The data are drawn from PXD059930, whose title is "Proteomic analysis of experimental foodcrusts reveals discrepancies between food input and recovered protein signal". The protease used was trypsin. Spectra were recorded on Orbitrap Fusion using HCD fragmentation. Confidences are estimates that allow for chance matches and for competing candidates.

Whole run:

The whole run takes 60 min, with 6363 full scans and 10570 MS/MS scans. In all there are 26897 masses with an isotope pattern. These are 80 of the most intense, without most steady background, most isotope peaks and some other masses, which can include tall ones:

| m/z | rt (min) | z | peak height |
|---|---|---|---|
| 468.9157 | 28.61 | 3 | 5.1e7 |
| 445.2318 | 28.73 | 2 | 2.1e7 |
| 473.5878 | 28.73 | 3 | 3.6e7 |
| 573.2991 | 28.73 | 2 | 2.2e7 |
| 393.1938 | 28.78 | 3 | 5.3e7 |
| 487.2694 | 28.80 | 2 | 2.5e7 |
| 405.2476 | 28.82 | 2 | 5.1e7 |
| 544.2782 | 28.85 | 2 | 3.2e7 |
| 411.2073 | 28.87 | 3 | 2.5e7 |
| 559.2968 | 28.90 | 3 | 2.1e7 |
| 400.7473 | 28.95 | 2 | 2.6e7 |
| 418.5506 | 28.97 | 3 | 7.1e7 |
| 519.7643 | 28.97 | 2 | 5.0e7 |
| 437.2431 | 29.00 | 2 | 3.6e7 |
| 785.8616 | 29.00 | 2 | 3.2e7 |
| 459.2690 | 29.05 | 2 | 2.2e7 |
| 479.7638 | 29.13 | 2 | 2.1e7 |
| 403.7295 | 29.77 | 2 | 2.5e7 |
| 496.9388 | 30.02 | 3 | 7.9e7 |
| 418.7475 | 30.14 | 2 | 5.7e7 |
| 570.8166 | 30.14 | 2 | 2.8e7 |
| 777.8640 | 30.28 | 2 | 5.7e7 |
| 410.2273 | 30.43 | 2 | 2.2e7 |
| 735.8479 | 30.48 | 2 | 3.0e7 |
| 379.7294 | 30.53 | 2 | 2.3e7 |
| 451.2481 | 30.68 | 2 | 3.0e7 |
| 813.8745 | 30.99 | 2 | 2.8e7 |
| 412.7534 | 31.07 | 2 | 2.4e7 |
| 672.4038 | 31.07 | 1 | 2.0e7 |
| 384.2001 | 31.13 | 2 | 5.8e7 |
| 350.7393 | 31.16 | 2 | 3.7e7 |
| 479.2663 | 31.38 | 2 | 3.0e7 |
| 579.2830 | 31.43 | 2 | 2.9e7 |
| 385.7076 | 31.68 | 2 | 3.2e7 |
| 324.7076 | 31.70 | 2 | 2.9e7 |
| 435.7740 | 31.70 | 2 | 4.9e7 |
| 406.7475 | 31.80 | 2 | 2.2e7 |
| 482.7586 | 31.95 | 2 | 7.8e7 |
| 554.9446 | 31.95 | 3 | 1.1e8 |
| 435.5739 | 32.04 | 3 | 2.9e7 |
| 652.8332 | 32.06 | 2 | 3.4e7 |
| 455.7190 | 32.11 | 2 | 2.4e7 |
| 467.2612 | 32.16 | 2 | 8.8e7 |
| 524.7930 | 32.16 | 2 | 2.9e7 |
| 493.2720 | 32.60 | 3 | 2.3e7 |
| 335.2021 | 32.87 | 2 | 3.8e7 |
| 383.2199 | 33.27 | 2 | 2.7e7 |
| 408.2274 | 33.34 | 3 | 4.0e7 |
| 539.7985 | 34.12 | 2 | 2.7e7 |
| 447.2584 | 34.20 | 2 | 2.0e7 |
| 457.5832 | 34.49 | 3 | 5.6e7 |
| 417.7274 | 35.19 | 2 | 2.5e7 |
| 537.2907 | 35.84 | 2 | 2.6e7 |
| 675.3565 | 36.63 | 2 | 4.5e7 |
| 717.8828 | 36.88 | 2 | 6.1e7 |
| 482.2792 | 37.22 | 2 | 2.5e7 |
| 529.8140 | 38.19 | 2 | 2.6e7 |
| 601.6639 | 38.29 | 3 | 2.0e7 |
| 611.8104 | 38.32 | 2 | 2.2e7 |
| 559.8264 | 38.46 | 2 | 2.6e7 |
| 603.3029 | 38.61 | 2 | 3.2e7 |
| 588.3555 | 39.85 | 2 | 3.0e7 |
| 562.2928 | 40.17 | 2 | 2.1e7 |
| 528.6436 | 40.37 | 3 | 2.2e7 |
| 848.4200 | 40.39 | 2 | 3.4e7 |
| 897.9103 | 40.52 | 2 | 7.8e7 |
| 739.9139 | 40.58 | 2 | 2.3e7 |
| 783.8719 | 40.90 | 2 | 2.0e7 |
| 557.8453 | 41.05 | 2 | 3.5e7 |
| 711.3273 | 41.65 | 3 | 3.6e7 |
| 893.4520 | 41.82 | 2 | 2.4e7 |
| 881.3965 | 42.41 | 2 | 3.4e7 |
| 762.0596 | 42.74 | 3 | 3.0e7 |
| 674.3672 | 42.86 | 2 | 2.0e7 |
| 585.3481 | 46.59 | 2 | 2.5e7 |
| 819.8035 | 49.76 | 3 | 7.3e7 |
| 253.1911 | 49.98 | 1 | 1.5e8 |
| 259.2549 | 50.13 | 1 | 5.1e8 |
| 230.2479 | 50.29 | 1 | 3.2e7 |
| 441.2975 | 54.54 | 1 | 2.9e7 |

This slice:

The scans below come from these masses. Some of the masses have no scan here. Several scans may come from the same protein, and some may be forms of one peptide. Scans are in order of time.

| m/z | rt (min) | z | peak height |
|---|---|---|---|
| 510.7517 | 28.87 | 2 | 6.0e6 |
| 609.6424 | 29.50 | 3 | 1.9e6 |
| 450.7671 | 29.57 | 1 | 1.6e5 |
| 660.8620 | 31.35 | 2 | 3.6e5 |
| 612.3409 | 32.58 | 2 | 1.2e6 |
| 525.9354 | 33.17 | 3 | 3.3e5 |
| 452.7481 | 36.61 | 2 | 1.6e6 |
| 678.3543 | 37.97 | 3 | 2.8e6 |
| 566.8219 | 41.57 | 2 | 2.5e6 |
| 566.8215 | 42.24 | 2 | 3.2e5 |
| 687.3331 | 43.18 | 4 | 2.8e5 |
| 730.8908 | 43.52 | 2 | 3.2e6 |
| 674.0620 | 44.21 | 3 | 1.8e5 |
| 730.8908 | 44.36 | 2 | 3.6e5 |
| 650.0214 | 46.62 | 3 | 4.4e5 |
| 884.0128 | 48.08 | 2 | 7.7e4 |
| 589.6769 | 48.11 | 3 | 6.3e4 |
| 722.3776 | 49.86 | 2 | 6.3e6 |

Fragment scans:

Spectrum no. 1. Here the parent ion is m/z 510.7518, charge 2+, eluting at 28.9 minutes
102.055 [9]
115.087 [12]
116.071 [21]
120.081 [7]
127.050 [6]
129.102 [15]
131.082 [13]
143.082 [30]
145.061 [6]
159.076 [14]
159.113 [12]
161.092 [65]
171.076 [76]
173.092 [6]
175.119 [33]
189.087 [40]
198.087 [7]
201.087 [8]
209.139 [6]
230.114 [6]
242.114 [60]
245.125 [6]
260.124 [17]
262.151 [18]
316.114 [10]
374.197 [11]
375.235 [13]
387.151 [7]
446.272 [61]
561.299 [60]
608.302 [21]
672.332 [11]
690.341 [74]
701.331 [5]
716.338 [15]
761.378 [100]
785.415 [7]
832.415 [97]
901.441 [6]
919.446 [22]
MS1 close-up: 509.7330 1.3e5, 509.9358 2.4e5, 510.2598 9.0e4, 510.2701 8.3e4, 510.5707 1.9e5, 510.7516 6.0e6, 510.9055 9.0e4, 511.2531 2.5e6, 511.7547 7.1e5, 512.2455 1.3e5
Peptide: TSAAEDALSR
Probability correct: 99%
Other contenders: nothing close
Protein: Pectinesterase (BVRB_1g020730, A0A0J8BEJ9)
Identified fragments:
102.06 imm E
115.09 internal-AA-CO
131.08 internal-SA-CO
143.08 internal-AA
159.08 internal-SA
161.09 a2
171.08 b2-H2O
173.09 internal-AE-CO
175.12 y1
189.09 b2
201.09 internal-AE
230.11 internal-SAA
242.11 b3-H2O
245.13 y2-NH3
260.12 b3
262.15 y2
316.11 internal-AED
375.24 y3
387.15 internal-AAED
446.27 y4
561.30 y5
672.33 y6-H2O
690.34 y6
761.38 y7
832.42 y8
901.44 y9-H2O
919.45 y9

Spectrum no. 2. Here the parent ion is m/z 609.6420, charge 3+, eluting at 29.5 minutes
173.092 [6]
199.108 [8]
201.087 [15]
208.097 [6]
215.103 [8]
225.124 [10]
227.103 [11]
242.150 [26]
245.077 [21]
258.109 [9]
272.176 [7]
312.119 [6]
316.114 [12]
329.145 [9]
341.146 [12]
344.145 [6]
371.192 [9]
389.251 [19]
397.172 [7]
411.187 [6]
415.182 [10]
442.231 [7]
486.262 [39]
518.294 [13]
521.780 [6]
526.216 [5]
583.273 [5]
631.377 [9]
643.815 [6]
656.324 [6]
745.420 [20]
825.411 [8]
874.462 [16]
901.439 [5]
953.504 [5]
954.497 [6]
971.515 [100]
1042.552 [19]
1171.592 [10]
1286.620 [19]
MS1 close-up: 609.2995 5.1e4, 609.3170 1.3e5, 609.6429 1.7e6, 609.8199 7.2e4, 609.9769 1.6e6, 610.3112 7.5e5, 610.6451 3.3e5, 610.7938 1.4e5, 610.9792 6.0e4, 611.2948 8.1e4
Peptide: IQEAVDEAPENLEGGKK
Probability correct: 99%
Other contenders: nothing close
Protein: Pectinesterase (BVRB_1g020730, A0A0J8BEJ9)
Identified fragments:
173.09 internal-EA-CO
199.11 internal-PE-CO
201.09 internal-EA
215.10 internal-VD
225.12 b2-NH3
227.10 internal-PE
242.15 b2
245.08 internal-DE
258.11 internal-QE
316.11 internal-DEA
329.15 internal-QEA
341.15 internal-PEN
344.15 internal-VDE
371.19 b3
389.25 y4
415.18 internal-EAVD
442.23 b4
486.26 y9(2+)
518.29 y5
521.78 y10(2+)
583.27 internal-PENLE
631.38 y6
643.82 y12(2+)
656.32 b6
745.42 y7
874.46 y8
953.50 y9-H2O
954.50 y9-NH3
971.52 y9
1042.55 y10
1171.59 y11
1286.62 y12

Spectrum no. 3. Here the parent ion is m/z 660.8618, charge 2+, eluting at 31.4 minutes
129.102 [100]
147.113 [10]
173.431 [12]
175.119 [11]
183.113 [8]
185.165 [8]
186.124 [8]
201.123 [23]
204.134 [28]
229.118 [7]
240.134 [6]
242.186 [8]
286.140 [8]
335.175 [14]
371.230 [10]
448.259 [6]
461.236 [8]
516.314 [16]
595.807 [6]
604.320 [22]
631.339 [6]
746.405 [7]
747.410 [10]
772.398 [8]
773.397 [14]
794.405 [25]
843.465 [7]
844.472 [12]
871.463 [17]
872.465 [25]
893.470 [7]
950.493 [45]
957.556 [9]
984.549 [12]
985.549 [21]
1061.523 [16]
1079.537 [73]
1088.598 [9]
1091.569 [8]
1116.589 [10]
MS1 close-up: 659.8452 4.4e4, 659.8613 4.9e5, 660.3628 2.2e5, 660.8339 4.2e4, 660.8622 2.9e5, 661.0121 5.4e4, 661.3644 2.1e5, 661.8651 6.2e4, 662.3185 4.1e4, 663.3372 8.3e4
Peptide: IKEGVYDEIVR
Probability correct: 99%
Other contenders: nothing close
Protein: Pectinesterase (BVRB_1g020730, A0A0J8BEJ9)
Identified fragments:
175.12 y1
242.19 b2
286.14 internal-EGV
371.23 b3
516.31 y4
595.81 y10-NH3(2+)
604.32 y10(2+)
631.34 y5
794.41 y6
893.47 y7
950.49 y8
1061.52 y9-H2O
1079.54 y9

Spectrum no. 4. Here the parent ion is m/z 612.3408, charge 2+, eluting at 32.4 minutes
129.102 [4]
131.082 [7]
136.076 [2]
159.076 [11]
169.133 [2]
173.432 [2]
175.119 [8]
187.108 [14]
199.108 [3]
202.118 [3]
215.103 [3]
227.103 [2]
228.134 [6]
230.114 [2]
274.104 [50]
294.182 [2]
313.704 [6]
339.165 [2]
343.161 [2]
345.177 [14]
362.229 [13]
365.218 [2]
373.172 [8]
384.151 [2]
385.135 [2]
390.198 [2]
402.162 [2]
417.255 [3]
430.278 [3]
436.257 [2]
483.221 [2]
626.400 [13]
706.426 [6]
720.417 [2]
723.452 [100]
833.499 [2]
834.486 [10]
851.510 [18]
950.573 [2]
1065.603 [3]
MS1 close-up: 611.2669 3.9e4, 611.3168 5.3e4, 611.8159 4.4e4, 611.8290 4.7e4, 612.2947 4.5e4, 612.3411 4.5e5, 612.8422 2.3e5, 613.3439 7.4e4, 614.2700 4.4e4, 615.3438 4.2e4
Peptide: SADVQPPVAAIR
Probability correct: 99%
Other contenders: nothing close
Protein: Pectinesterase (BVRB_1g020730, A0A0J8BEJ9)
Identified fragments:
131.08 a2
159.08 b2
175.12 y1
187.11 internal-DV-CO
215.10 internal-DV
228.13 internal-VQ
274.10 b3
294.18 internal-PPV
313.70 y6(2+)
343.16 internal-DVQ
345.18 a4
362.23 y7(2+)
365.22 internal-PPVA
373.17 b4
430.28 y4
436.26 internal-PPVAA
483.22 b5-H2O
626.40 y6
706.43 y7-NH3
723.45 y7
834.49 y8-NH3
851.51 y8
950.57 y9
1065.60 y10

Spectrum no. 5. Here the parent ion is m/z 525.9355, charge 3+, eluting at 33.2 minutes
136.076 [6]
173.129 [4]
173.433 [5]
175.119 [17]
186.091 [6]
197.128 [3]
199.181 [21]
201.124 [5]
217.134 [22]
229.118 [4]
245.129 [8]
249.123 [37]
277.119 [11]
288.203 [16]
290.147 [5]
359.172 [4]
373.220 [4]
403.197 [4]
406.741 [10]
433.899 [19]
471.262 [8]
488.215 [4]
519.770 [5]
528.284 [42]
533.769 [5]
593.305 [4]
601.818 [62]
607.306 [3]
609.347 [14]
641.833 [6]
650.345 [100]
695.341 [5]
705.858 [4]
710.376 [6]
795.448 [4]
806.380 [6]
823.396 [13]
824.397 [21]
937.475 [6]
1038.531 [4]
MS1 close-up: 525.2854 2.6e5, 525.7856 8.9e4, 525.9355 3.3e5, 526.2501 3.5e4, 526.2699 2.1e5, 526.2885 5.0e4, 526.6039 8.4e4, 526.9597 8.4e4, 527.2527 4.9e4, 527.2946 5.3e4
Peptide: FEPFNESVPRPTR
Probability correct: 99%
Other contenders: nothing close
Protein: Sucrose synthase (SS1, Q42652)
Identified fragments:
175.12 y1
197.13 internal-VP
217.13 internal-PF-CO
245.13 internal-PF
249.12 a2
277.12 b2
359.17 internal-PFN
373.22 y3
406.74 y7(2+)
433.90 y11(3+)
471.26 y8(2+)
488.22 internal-EPFN
519.77 y9-NH3(2+)
528.28 y9(2+)
593.31 y10-NH3(2+)
601.82 y10(2+)
609.35 y5-NH3
641.83 y11-NH3(2+)
650.35 y11(2+)
705.86 y12-H2O(2+)
795.45 y7-NH3
1038.53 y9-NH3

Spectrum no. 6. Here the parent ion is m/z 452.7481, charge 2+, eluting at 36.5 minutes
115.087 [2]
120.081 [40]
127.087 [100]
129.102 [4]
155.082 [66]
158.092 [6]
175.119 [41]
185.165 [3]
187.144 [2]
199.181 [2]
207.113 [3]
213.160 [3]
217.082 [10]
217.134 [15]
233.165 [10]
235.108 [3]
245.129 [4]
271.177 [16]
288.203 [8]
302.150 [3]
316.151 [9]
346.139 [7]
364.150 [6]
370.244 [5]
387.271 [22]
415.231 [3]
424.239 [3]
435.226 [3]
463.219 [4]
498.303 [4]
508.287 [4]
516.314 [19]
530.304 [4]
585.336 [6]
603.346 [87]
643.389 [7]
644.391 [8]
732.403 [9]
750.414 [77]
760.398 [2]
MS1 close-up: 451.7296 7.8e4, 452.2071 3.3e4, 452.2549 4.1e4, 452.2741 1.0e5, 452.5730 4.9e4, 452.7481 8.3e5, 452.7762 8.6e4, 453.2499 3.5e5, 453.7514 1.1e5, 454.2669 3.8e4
Peptide: GPFSEVLR
Probability correct: 99%
Other contenders: nothing close
Protein: Sucrose synthase (SS1, Q42652)
Identified fragments:
120.08 imm F
127.09 a2
155.08 b2
158.09 y1-NH3
175.12 y1
185.17 internal-VL-CO
207.11 internal-FS-CO
213.16 internal-VL
217.08 internal-SE
217.13 internal-PF-CO
235.11 internal-FS
245.13 internal-PF
271.18 y2-NH3
288.20 y2
302.15 b3
316.15 internal-SEV
346.14 internal-FSE-H2O
364.15 internal-FSE
370.24 y3-NH3
387.27 y3
415.23 y7-H2O(2+)
424.24 y7(2+)
463.22 internal-FSEV
498.30 y4-H2O
516.31 y4
585.34 y5-H2O
603.35 y5
732.40 y6-H2O
750.41 y6

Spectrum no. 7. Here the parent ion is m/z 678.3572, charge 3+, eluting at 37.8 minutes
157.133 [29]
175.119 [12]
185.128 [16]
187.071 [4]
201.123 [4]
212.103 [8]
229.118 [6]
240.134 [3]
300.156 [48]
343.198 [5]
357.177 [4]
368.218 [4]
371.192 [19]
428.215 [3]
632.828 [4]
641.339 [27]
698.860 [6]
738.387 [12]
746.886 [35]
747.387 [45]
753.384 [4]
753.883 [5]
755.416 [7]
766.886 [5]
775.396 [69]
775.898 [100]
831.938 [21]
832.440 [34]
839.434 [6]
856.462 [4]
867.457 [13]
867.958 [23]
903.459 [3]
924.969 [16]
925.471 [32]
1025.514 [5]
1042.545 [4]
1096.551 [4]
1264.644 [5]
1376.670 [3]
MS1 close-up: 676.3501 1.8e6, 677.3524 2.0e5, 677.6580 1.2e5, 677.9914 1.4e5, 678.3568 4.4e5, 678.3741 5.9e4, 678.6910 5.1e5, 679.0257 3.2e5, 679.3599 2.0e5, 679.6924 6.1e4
Peptide: ALDALGPNPAAWTPPRTER
Probability correct: 99%
Other contenders: nothing close
Protein: Pectinesterase (BVRB_1g020730, A0A0J8BEJ9)
Identified fragments:
157.13 a2
175.12 y1
185.13 b2
187.07 internal-DA
201.12 internal-LD-CO
212.10 internal-PN
229.12 internal-LD
240.13 internal-PAA
300.16 b3
343.20 a4
357.18 internal-DALG
371.19 b4
632.83 y11-NH3(2+)
641.34 y11(2+)
738.39 y6-NH3
746.89 y13(2+)
747.39 y13(2+) isotope
755.42 y6
766.89 y14-NH3(2+)
775.40 y14(2+)
775.90 y14(2+) isotope
831.94 y15(2+)
832.44 y15(2+) isotope
839.43 y7-NH3
856.46 y7
867.46 y16(2+)
867.96 y16(2+) isotope
903.46 b10-NH3
924.97 y17(2+)
925.47 y17(2+) isotope
1025.51 y8-NH3
1042.55 y8
1096.55 y9-NH3
1264.64 y11-NH3

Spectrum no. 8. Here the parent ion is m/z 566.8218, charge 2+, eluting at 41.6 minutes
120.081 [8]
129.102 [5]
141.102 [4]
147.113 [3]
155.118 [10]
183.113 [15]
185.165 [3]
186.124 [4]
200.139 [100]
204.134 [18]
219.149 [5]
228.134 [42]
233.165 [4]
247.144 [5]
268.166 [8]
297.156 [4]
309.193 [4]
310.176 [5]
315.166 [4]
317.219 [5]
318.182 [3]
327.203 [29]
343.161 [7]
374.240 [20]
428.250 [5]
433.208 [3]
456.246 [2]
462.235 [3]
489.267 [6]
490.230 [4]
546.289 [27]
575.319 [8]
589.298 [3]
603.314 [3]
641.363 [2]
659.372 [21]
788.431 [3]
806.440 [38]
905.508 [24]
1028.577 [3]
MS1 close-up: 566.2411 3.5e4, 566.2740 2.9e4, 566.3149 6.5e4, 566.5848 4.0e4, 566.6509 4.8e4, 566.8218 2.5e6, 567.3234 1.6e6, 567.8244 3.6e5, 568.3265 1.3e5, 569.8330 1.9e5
Peptide: NLVFLGDGIGK
Probability correct: 99%
Other contenders: nothing close
Protein: Pectinesterase (BVRB_1g020730, A0A0J8BEJ9)
Identified fragments:
120.08 imm F
129.10 y1-H2O
147.11 y1
186.12 y2-H2O
200.14 a2
204.13 y2
219.15 internal-VF-CO
228.13 b2
247.14 internal-VF
309.19 b3-H2O
310.18 b3-NH3
317.22 y3
318.18 internal-FLG
327.20 b3
343.16 internal-LGDG
374.24 y4
433.21 internal-FLGD
489.27 y5
546.29 y6
641.36 y7-H2O
659.37 y7
788.43 y8-H2O
806.44 y8
905.51 y9

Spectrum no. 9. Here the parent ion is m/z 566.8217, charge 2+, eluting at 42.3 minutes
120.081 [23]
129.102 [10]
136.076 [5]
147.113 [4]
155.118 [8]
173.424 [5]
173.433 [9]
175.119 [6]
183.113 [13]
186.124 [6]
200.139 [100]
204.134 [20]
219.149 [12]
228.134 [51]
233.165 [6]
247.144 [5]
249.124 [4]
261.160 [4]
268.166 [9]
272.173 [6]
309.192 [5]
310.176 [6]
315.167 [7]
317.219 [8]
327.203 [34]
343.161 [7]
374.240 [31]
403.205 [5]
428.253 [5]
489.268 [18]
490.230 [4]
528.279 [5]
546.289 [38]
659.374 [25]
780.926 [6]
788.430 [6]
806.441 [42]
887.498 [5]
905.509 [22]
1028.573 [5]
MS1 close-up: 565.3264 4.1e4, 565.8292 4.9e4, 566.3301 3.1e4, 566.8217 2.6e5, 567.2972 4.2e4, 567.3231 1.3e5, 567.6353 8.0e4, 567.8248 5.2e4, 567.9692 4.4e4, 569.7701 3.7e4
Same precursor as scan 8. Recurring here: that scan's y2, y3, y4, y5, y6, y7, y8 and y9.
Peptide: NLVFLGDGIGK
Probability correct: 99%
Other contenders: nothing close
Protein: Pectinesterase (BVRB_1g020730, A0A0J8BEJ9)
Identified fragments:
120.08 imm F
129.10 y1-H2O
147.11 y1
186.12 y2-H2O
200.14 a2
204.13 y2
219.15 internal-VF-CO
228.13 b2
233.17 internal-FL-CO
247.14 internal-VF
261.16 internal-FL
309.19 b3-H2O
310.18 b3-NH3
317.22 y3
327.20 b3
343.16 internal-LGDG
374.24 y4
489.27 y5
528.28 y6-H2O
546.29 y6
659.37 y7
788.43 y8-H2O
806.44 y8
887.50 y9-H2O
905.51 y9

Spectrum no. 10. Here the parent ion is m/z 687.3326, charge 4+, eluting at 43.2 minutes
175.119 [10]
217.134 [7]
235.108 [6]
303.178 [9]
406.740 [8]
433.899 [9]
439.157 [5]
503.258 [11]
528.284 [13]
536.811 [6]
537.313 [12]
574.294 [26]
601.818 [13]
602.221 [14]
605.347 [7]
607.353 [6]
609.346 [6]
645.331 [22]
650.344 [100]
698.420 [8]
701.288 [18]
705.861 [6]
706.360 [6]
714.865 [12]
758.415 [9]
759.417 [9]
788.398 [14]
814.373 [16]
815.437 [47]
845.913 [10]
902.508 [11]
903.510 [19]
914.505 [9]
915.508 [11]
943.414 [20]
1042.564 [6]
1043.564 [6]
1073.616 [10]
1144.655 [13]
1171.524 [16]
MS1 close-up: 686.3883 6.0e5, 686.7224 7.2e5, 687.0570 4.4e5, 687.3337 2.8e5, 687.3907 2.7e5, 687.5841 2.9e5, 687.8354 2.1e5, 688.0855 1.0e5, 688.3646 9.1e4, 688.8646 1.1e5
Compared with scan 5, the neutral mass is about 1170.52 Da heavier. The peaks in common include that scan's y1, y7(2+), y9(2+), y10(2+), y11(2+) and y11(3+).
Peptide: ADDHYVLELDFEPFNESVPRPTR
Probability correct: 99%
Other contenders: nothing close
Protein: Sucrose synthase (SS1, Q42652)
Identified fragments:
175.12 y1
406.74 y7(2+)
433.90 y11(3+)
439.16 b4
528.28 y9(2+)
601.82 y10(2+)
602.22 b5
609.35 y5-NH3
650.34 y11(2+)
701.29 b6
705.86 y12-H2O(2+)
706.36 y12-H2O(2+) isotope
714.87 y12(2+)
788.40 y13(2+)
814.37 b7
845.91 y14(2+)
943.41 b8
1171.52 b10

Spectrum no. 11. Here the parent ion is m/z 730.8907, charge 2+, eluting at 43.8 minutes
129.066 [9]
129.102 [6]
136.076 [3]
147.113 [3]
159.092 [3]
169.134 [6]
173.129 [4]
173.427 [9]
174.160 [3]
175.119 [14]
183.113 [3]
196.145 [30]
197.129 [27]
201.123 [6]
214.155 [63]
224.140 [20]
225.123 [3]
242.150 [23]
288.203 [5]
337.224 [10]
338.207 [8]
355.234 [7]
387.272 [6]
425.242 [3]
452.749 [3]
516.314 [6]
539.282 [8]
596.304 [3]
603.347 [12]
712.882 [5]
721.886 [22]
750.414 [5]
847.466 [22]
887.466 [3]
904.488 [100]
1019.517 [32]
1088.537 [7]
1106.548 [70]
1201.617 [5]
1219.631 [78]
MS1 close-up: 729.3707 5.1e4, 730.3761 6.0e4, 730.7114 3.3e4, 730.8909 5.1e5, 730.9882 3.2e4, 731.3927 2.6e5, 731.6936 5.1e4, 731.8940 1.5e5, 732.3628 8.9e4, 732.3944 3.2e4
Against scan 6, the neutral mass is about 556.29 Da heavier. Shared peaks include that scan's y1, y2, y3, y4, y5 and y6.
Peptide: QILSDGPFSEVLR
Probability correct: 99%
Other contenders: nothing close
Protein: Sucrose synthase (SS1, Q42652)
Identified fragments:
173.13 internal-LS-CO
175.12 y1
183.11 internal-LS-H2O
201.12 internal-LS
214.16 a2
224.14 b2-H2O
225.12 b2-NH3
242.15 b2
288.20 y2
337.22 b3-H2O
338.21 b3-NH3
355.23 b3
387.27 y3
425.24 b4-NH3
452.75 y8(2+)
516.31 y4
539.28 b5-H2O
596.30 b6-H2O
603.35 y5
721.89 parent-H2O(2+)
750.41 y6
847.47 y7
887.47 y8-NH3
904.49 y8
1019.52 y9
1088.54 y10-H2O
1106.55 y10
1201.62 y11-H2O
1219.63 y11

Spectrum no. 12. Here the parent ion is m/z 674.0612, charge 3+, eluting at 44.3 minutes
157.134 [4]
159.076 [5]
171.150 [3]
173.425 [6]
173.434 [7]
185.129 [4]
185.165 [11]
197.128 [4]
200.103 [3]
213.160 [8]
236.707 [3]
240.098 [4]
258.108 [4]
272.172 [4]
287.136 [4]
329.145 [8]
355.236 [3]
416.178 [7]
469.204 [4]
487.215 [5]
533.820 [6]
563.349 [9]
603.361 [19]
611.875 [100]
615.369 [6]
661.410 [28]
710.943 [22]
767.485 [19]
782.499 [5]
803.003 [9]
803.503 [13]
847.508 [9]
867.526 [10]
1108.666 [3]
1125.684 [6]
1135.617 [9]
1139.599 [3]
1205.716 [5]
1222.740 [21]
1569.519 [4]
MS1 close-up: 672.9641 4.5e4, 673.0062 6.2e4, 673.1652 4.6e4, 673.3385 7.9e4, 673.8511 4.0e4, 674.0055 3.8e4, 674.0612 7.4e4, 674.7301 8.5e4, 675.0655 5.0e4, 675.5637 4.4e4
Peptide: SAQEAIVVPPFVAIAVRPR
Probability correct: 99%
Other contenders: nothing close
Protein: Sucrose synthase (SS1, Q42652)
Identified fragments:
157.13 internal-AI-CO
159.08 b2
185.13 internal-AI
185.17 internal-IV-CO
197.13 internal-VP
200.10 internal-AQ
213.16 internal-IV
240.10 internal-QE-H2O
258.11 internal-QE
272.17 y2
287.14 b3
329.15 internal-AQE
355.24 internal-VAIA
416.18 b4
469.20 b5-H2O
487.22 b5
563.35 y10(2+)
603.36 y11-NH3(2+)
611.88 y11(2+)
661.41 y12(2+)
710.94 y13(2+)
767.49 y14(2+)
782.50 y7
803.00 y15(2+)
803.50 y15(2+) isotope
867.53 y16(2+)
1108.67 y10-NH3
1125.68 y10
1139.60 b11
1205.72 y11-NH3
1222.74 y11

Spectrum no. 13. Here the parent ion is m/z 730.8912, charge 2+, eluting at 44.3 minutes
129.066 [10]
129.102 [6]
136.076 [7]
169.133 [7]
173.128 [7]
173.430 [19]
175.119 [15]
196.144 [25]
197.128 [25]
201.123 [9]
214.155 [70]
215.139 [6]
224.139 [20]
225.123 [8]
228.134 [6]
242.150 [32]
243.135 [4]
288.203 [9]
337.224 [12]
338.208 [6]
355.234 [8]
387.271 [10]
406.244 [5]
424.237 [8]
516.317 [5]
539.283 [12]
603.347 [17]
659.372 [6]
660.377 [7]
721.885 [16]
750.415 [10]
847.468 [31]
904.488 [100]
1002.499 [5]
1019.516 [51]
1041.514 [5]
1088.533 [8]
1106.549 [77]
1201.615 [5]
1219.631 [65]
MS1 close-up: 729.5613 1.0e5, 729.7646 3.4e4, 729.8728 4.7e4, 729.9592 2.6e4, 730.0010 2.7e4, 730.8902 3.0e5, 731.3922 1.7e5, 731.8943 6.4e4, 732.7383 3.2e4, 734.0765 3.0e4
Same precursor as scan 11. Recurring here: that scan's y4, y5, y6, y7, y8, y9, y10 and y11.
Peptide: QILSDGPFSEVLR
Probability correct: 99%
Other contenders: nothing close
Protein: Sucrose synthase (SS1, Q42652)
Identified fragments:
173.13 internal-LS-CO
175.12 y1
201.12 internal-LS
214.16 a2
224.14 b2-H2O
225.12 b2-NH3
242.15 b2
288.20 y2
337.22 b3-H2O
338.21 b3-NH3
355.23 b3
387.27 y3
424.24 y7(2+)
516.32 y4
539.28 b5-H2O
603.35 y5
721.89 parent-H2O(2+)
750.42 y6
847.47 y7
904.49 y8
1002.50 y9-NH3
1019.52 y9
1088.53 y10-H2O
1106.55 y10
1201.62 y11-H2O
1219.63 y11

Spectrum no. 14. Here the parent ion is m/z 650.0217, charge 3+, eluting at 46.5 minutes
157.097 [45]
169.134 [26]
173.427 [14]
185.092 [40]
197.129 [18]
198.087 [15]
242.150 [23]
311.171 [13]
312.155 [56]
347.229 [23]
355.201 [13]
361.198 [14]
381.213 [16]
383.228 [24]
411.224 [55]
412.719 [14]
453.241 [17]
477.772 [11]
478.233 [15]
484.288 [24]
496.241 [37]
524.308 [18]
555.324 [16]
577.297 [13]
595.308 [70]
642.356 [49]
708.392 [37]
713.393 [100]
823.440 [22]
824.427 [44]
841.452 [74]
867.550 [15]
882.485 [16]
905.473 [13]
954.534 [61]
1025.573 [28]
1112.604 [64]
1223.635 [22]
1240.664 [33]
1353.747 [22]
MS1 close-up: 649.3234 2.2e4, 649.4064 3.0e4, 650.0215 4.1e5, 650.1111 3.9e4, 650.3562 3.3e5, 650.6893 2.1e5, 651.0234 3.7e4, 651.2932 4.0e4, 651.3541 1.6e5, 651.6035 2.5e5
Peptide: PSPVDVIQSALQASAHSLK
Probability correct: 99%
Other contenders: nothing close
Protein: Pectinesterase (BVRB_1g020730, A0A0J8BEJ9)
Identified fragments:
157.10 a2
169.13 internal-PV-CO
185.09 b2
197.13 internal-PV
242.15 internal-IQ
312.16 internal-PVD
347.23 y3
381.21 b4
411.22 internal-PVDV
412.72 y8-NH3(2+)
477.77 y9(2+)
478.23 b5-H2O
484.29 y4
496.24 b5
524.31 internal-PVDVI
555.32 y5
577.30 b6-H2O
595.31 b6
642.36 y6
708.39 b7
713.39 y7
823.44 y8-H2O
824.43 y8-NH3
841.45 y8
882.49 y17(2+)
905.47 b9-H2O
954.53 y9
1025.57 y10
1112.60 y11
1223.64 y12-NH3
1240.66 y12
1353.75 y13

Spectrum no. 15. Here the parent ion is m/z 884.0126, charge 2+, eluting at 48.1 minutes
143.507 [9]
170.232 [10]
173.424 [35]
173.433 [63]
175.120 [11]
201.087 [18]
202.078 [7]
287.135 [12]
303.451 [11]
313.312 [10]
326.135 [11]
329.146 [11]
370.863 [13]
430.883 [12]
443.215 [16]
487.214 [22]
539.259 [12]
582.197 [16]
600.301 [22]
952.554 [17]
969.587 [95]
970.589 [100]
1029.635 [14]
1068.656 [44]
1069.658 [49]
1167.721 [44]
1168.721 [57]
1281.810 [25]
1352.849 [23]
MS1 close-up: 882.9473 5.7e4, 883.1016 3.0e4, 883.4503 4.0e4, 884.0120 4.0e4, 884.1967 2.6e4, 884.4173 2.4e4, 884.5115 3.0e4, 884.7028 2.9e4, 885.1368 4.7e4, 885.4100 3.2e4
Compared with scan 12, this peptide measures about 253.15 Da lighter. Recurring here: scan 12's b3 and b5. Moved by the same mass: scan 12's y11 to 969.59 (y9 here).
Peptide: SAQEAIVVPPFVAIAVR
Probability correct: 90%
Other contenders: nothing close
Protein: Sucrose synthase (SS1, Q42652)
Identified fragments:
175.12 y1
287.14 b3
329.15 internal-AQE
487.21 b5
600.30 b6
952.55 y9-NH3
969.59 y9
970.59 y9 isotope
1068.66 y10
1069.66 y10 isotope
1167.72 y11
1168.72 y11 isotope

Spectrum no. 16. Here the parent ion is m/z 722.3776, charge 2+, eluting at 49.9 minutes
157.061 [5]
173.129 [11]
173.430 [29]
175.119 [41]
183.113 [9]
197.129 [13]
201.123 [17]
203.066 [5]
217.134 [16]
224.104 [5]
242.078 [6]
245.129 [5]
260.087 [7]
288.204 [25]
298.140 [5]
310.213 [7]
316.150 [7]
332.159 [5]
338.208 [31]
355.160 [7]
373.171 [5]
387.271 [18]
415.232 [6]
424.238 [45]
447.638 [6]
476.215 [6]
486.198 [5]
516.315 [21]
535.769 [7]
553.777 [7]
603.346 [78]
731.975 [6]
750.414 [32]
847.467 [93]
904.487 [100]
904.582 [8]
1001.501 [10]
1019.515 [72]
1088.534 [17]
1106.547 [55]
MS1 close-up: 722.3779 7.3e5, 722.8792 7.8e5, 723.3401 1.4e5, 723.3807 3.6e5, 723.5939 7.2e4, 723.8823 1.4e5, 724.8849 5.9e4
Against scan 11, this peptide measures about 17.03 Da lighter. The peaks in common include that scan's y3, y4, y5, y6, y7, y8, y9 and y10. Shifted by that mass: that scan's b3 to 338.21.
Peptide: [Gln->pyro-Glu]-QILSDGPFSEVLR
Probability correct: 99%
Other contenders: nothing close
Protein: Sucrose synthase (SS1, Q42652)
Identified fragments:
173.13 internal-LS-CO
175.12 y1
183.11 internal-LS-H2O
197.13 a2
201.12 internal-LS
203.07 internal-SD
217.13 internal-PF-CO
242.08 internal-SDG-H2O
245.13 internal-PF
260.09 internal-SDG
288.20 y2
298.14 internal-LSD-H2O
310.21 a3
316.15 internal-LSD
332.16 internal-PFS
338.21 b3
373.17 internal-LSDG
387.27 y3
415.23 y7-H2O(2+)
424.24 y7(2+)
516.32 y4
553.78 y10(2+)
603.35 y5
750.41 y6
847.47 y7
904.49 y8
1001.50 y9-H2O
1019.52 y9
1088.53 y10-H2O
1106.55 y10

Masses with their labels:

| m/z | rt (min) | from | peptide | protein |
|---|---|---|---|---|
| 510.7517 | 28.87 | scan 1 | TSAAEDALSR | Pectinesterase (A0A0J8BEJ9) |
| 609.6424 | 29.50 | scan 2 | IQEAVDEAPENLEGGKK | Pectinesterase (A0A0J8BEJ9) |
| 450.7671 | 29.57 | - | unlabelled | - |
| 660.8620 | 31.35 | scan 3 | IKEGVYDEIVR | Pectinesterase (A0A0J8BEJ9) |
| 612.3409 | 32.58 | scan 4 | SADVQPPVAAIR | Pectinesterase (A0A0J8BEJ9) |
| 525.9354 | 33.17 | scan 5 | FEPFNESVPRPTR | SS1 |
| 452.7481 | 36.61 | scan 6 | GPFSEVLR | SS1 |
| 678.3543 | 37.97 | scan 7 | ALDALGPNPAAWTPPRTER | Pectinesterase (A0A0J8BEJ9) |
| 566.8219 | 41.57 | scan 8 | NLVFLGDGIGK | Pectinesterase (A0A0J8BEJ9) |
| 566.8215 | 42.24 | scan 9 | NLVFLGDGIGK | Pectinesterase (A0A0J8BEJ9) |
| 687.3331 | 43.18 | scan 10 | ADDHYVLELDFEPFNESVPRPTR | SS1 |
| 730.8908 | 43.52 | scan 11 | QILSDGPFSEVLR | SS1 |
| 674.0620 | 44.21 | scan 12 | SAQEAIVVPPFVAIAVRPR | SS1 |
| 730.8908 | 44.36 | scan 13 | QILSDGPFSEVLR | SS1 |
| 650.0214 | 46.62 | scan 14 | PSPVDVIQSALQASAHSLK | Pectinesterase (A0A0J8BEJ9) |
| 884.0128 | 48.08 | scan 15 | SAQEAIVVPPFVAIAVR | SS1 |
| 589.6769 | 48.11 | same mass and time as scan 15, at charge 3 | SAQEAIVVPPFVAIAVR | SS1 |
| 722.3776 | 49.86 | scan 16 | [Gln->pyro-Glu]-QILSDGPFSEVLR | SS1 |

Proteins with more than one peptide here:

- Scans 1, 2, 3, 4, 7, 8, 9 and 14: 7 peptides of Pectinesterase (BVRB_1g020730, A0A0J8BEJ9). These scans cover residues 27-38, 64-82, 119-128, 185-203, 243-259, 264-274 and 281-291 of its 541 residues.
- Scans 5, 6, 10, 11, 12, 13, 15 and 16: 6 peptides of Sucrose synthase (SS1, Q42652). These scans cover residues 5-36 and 72-94 of its 766 residues.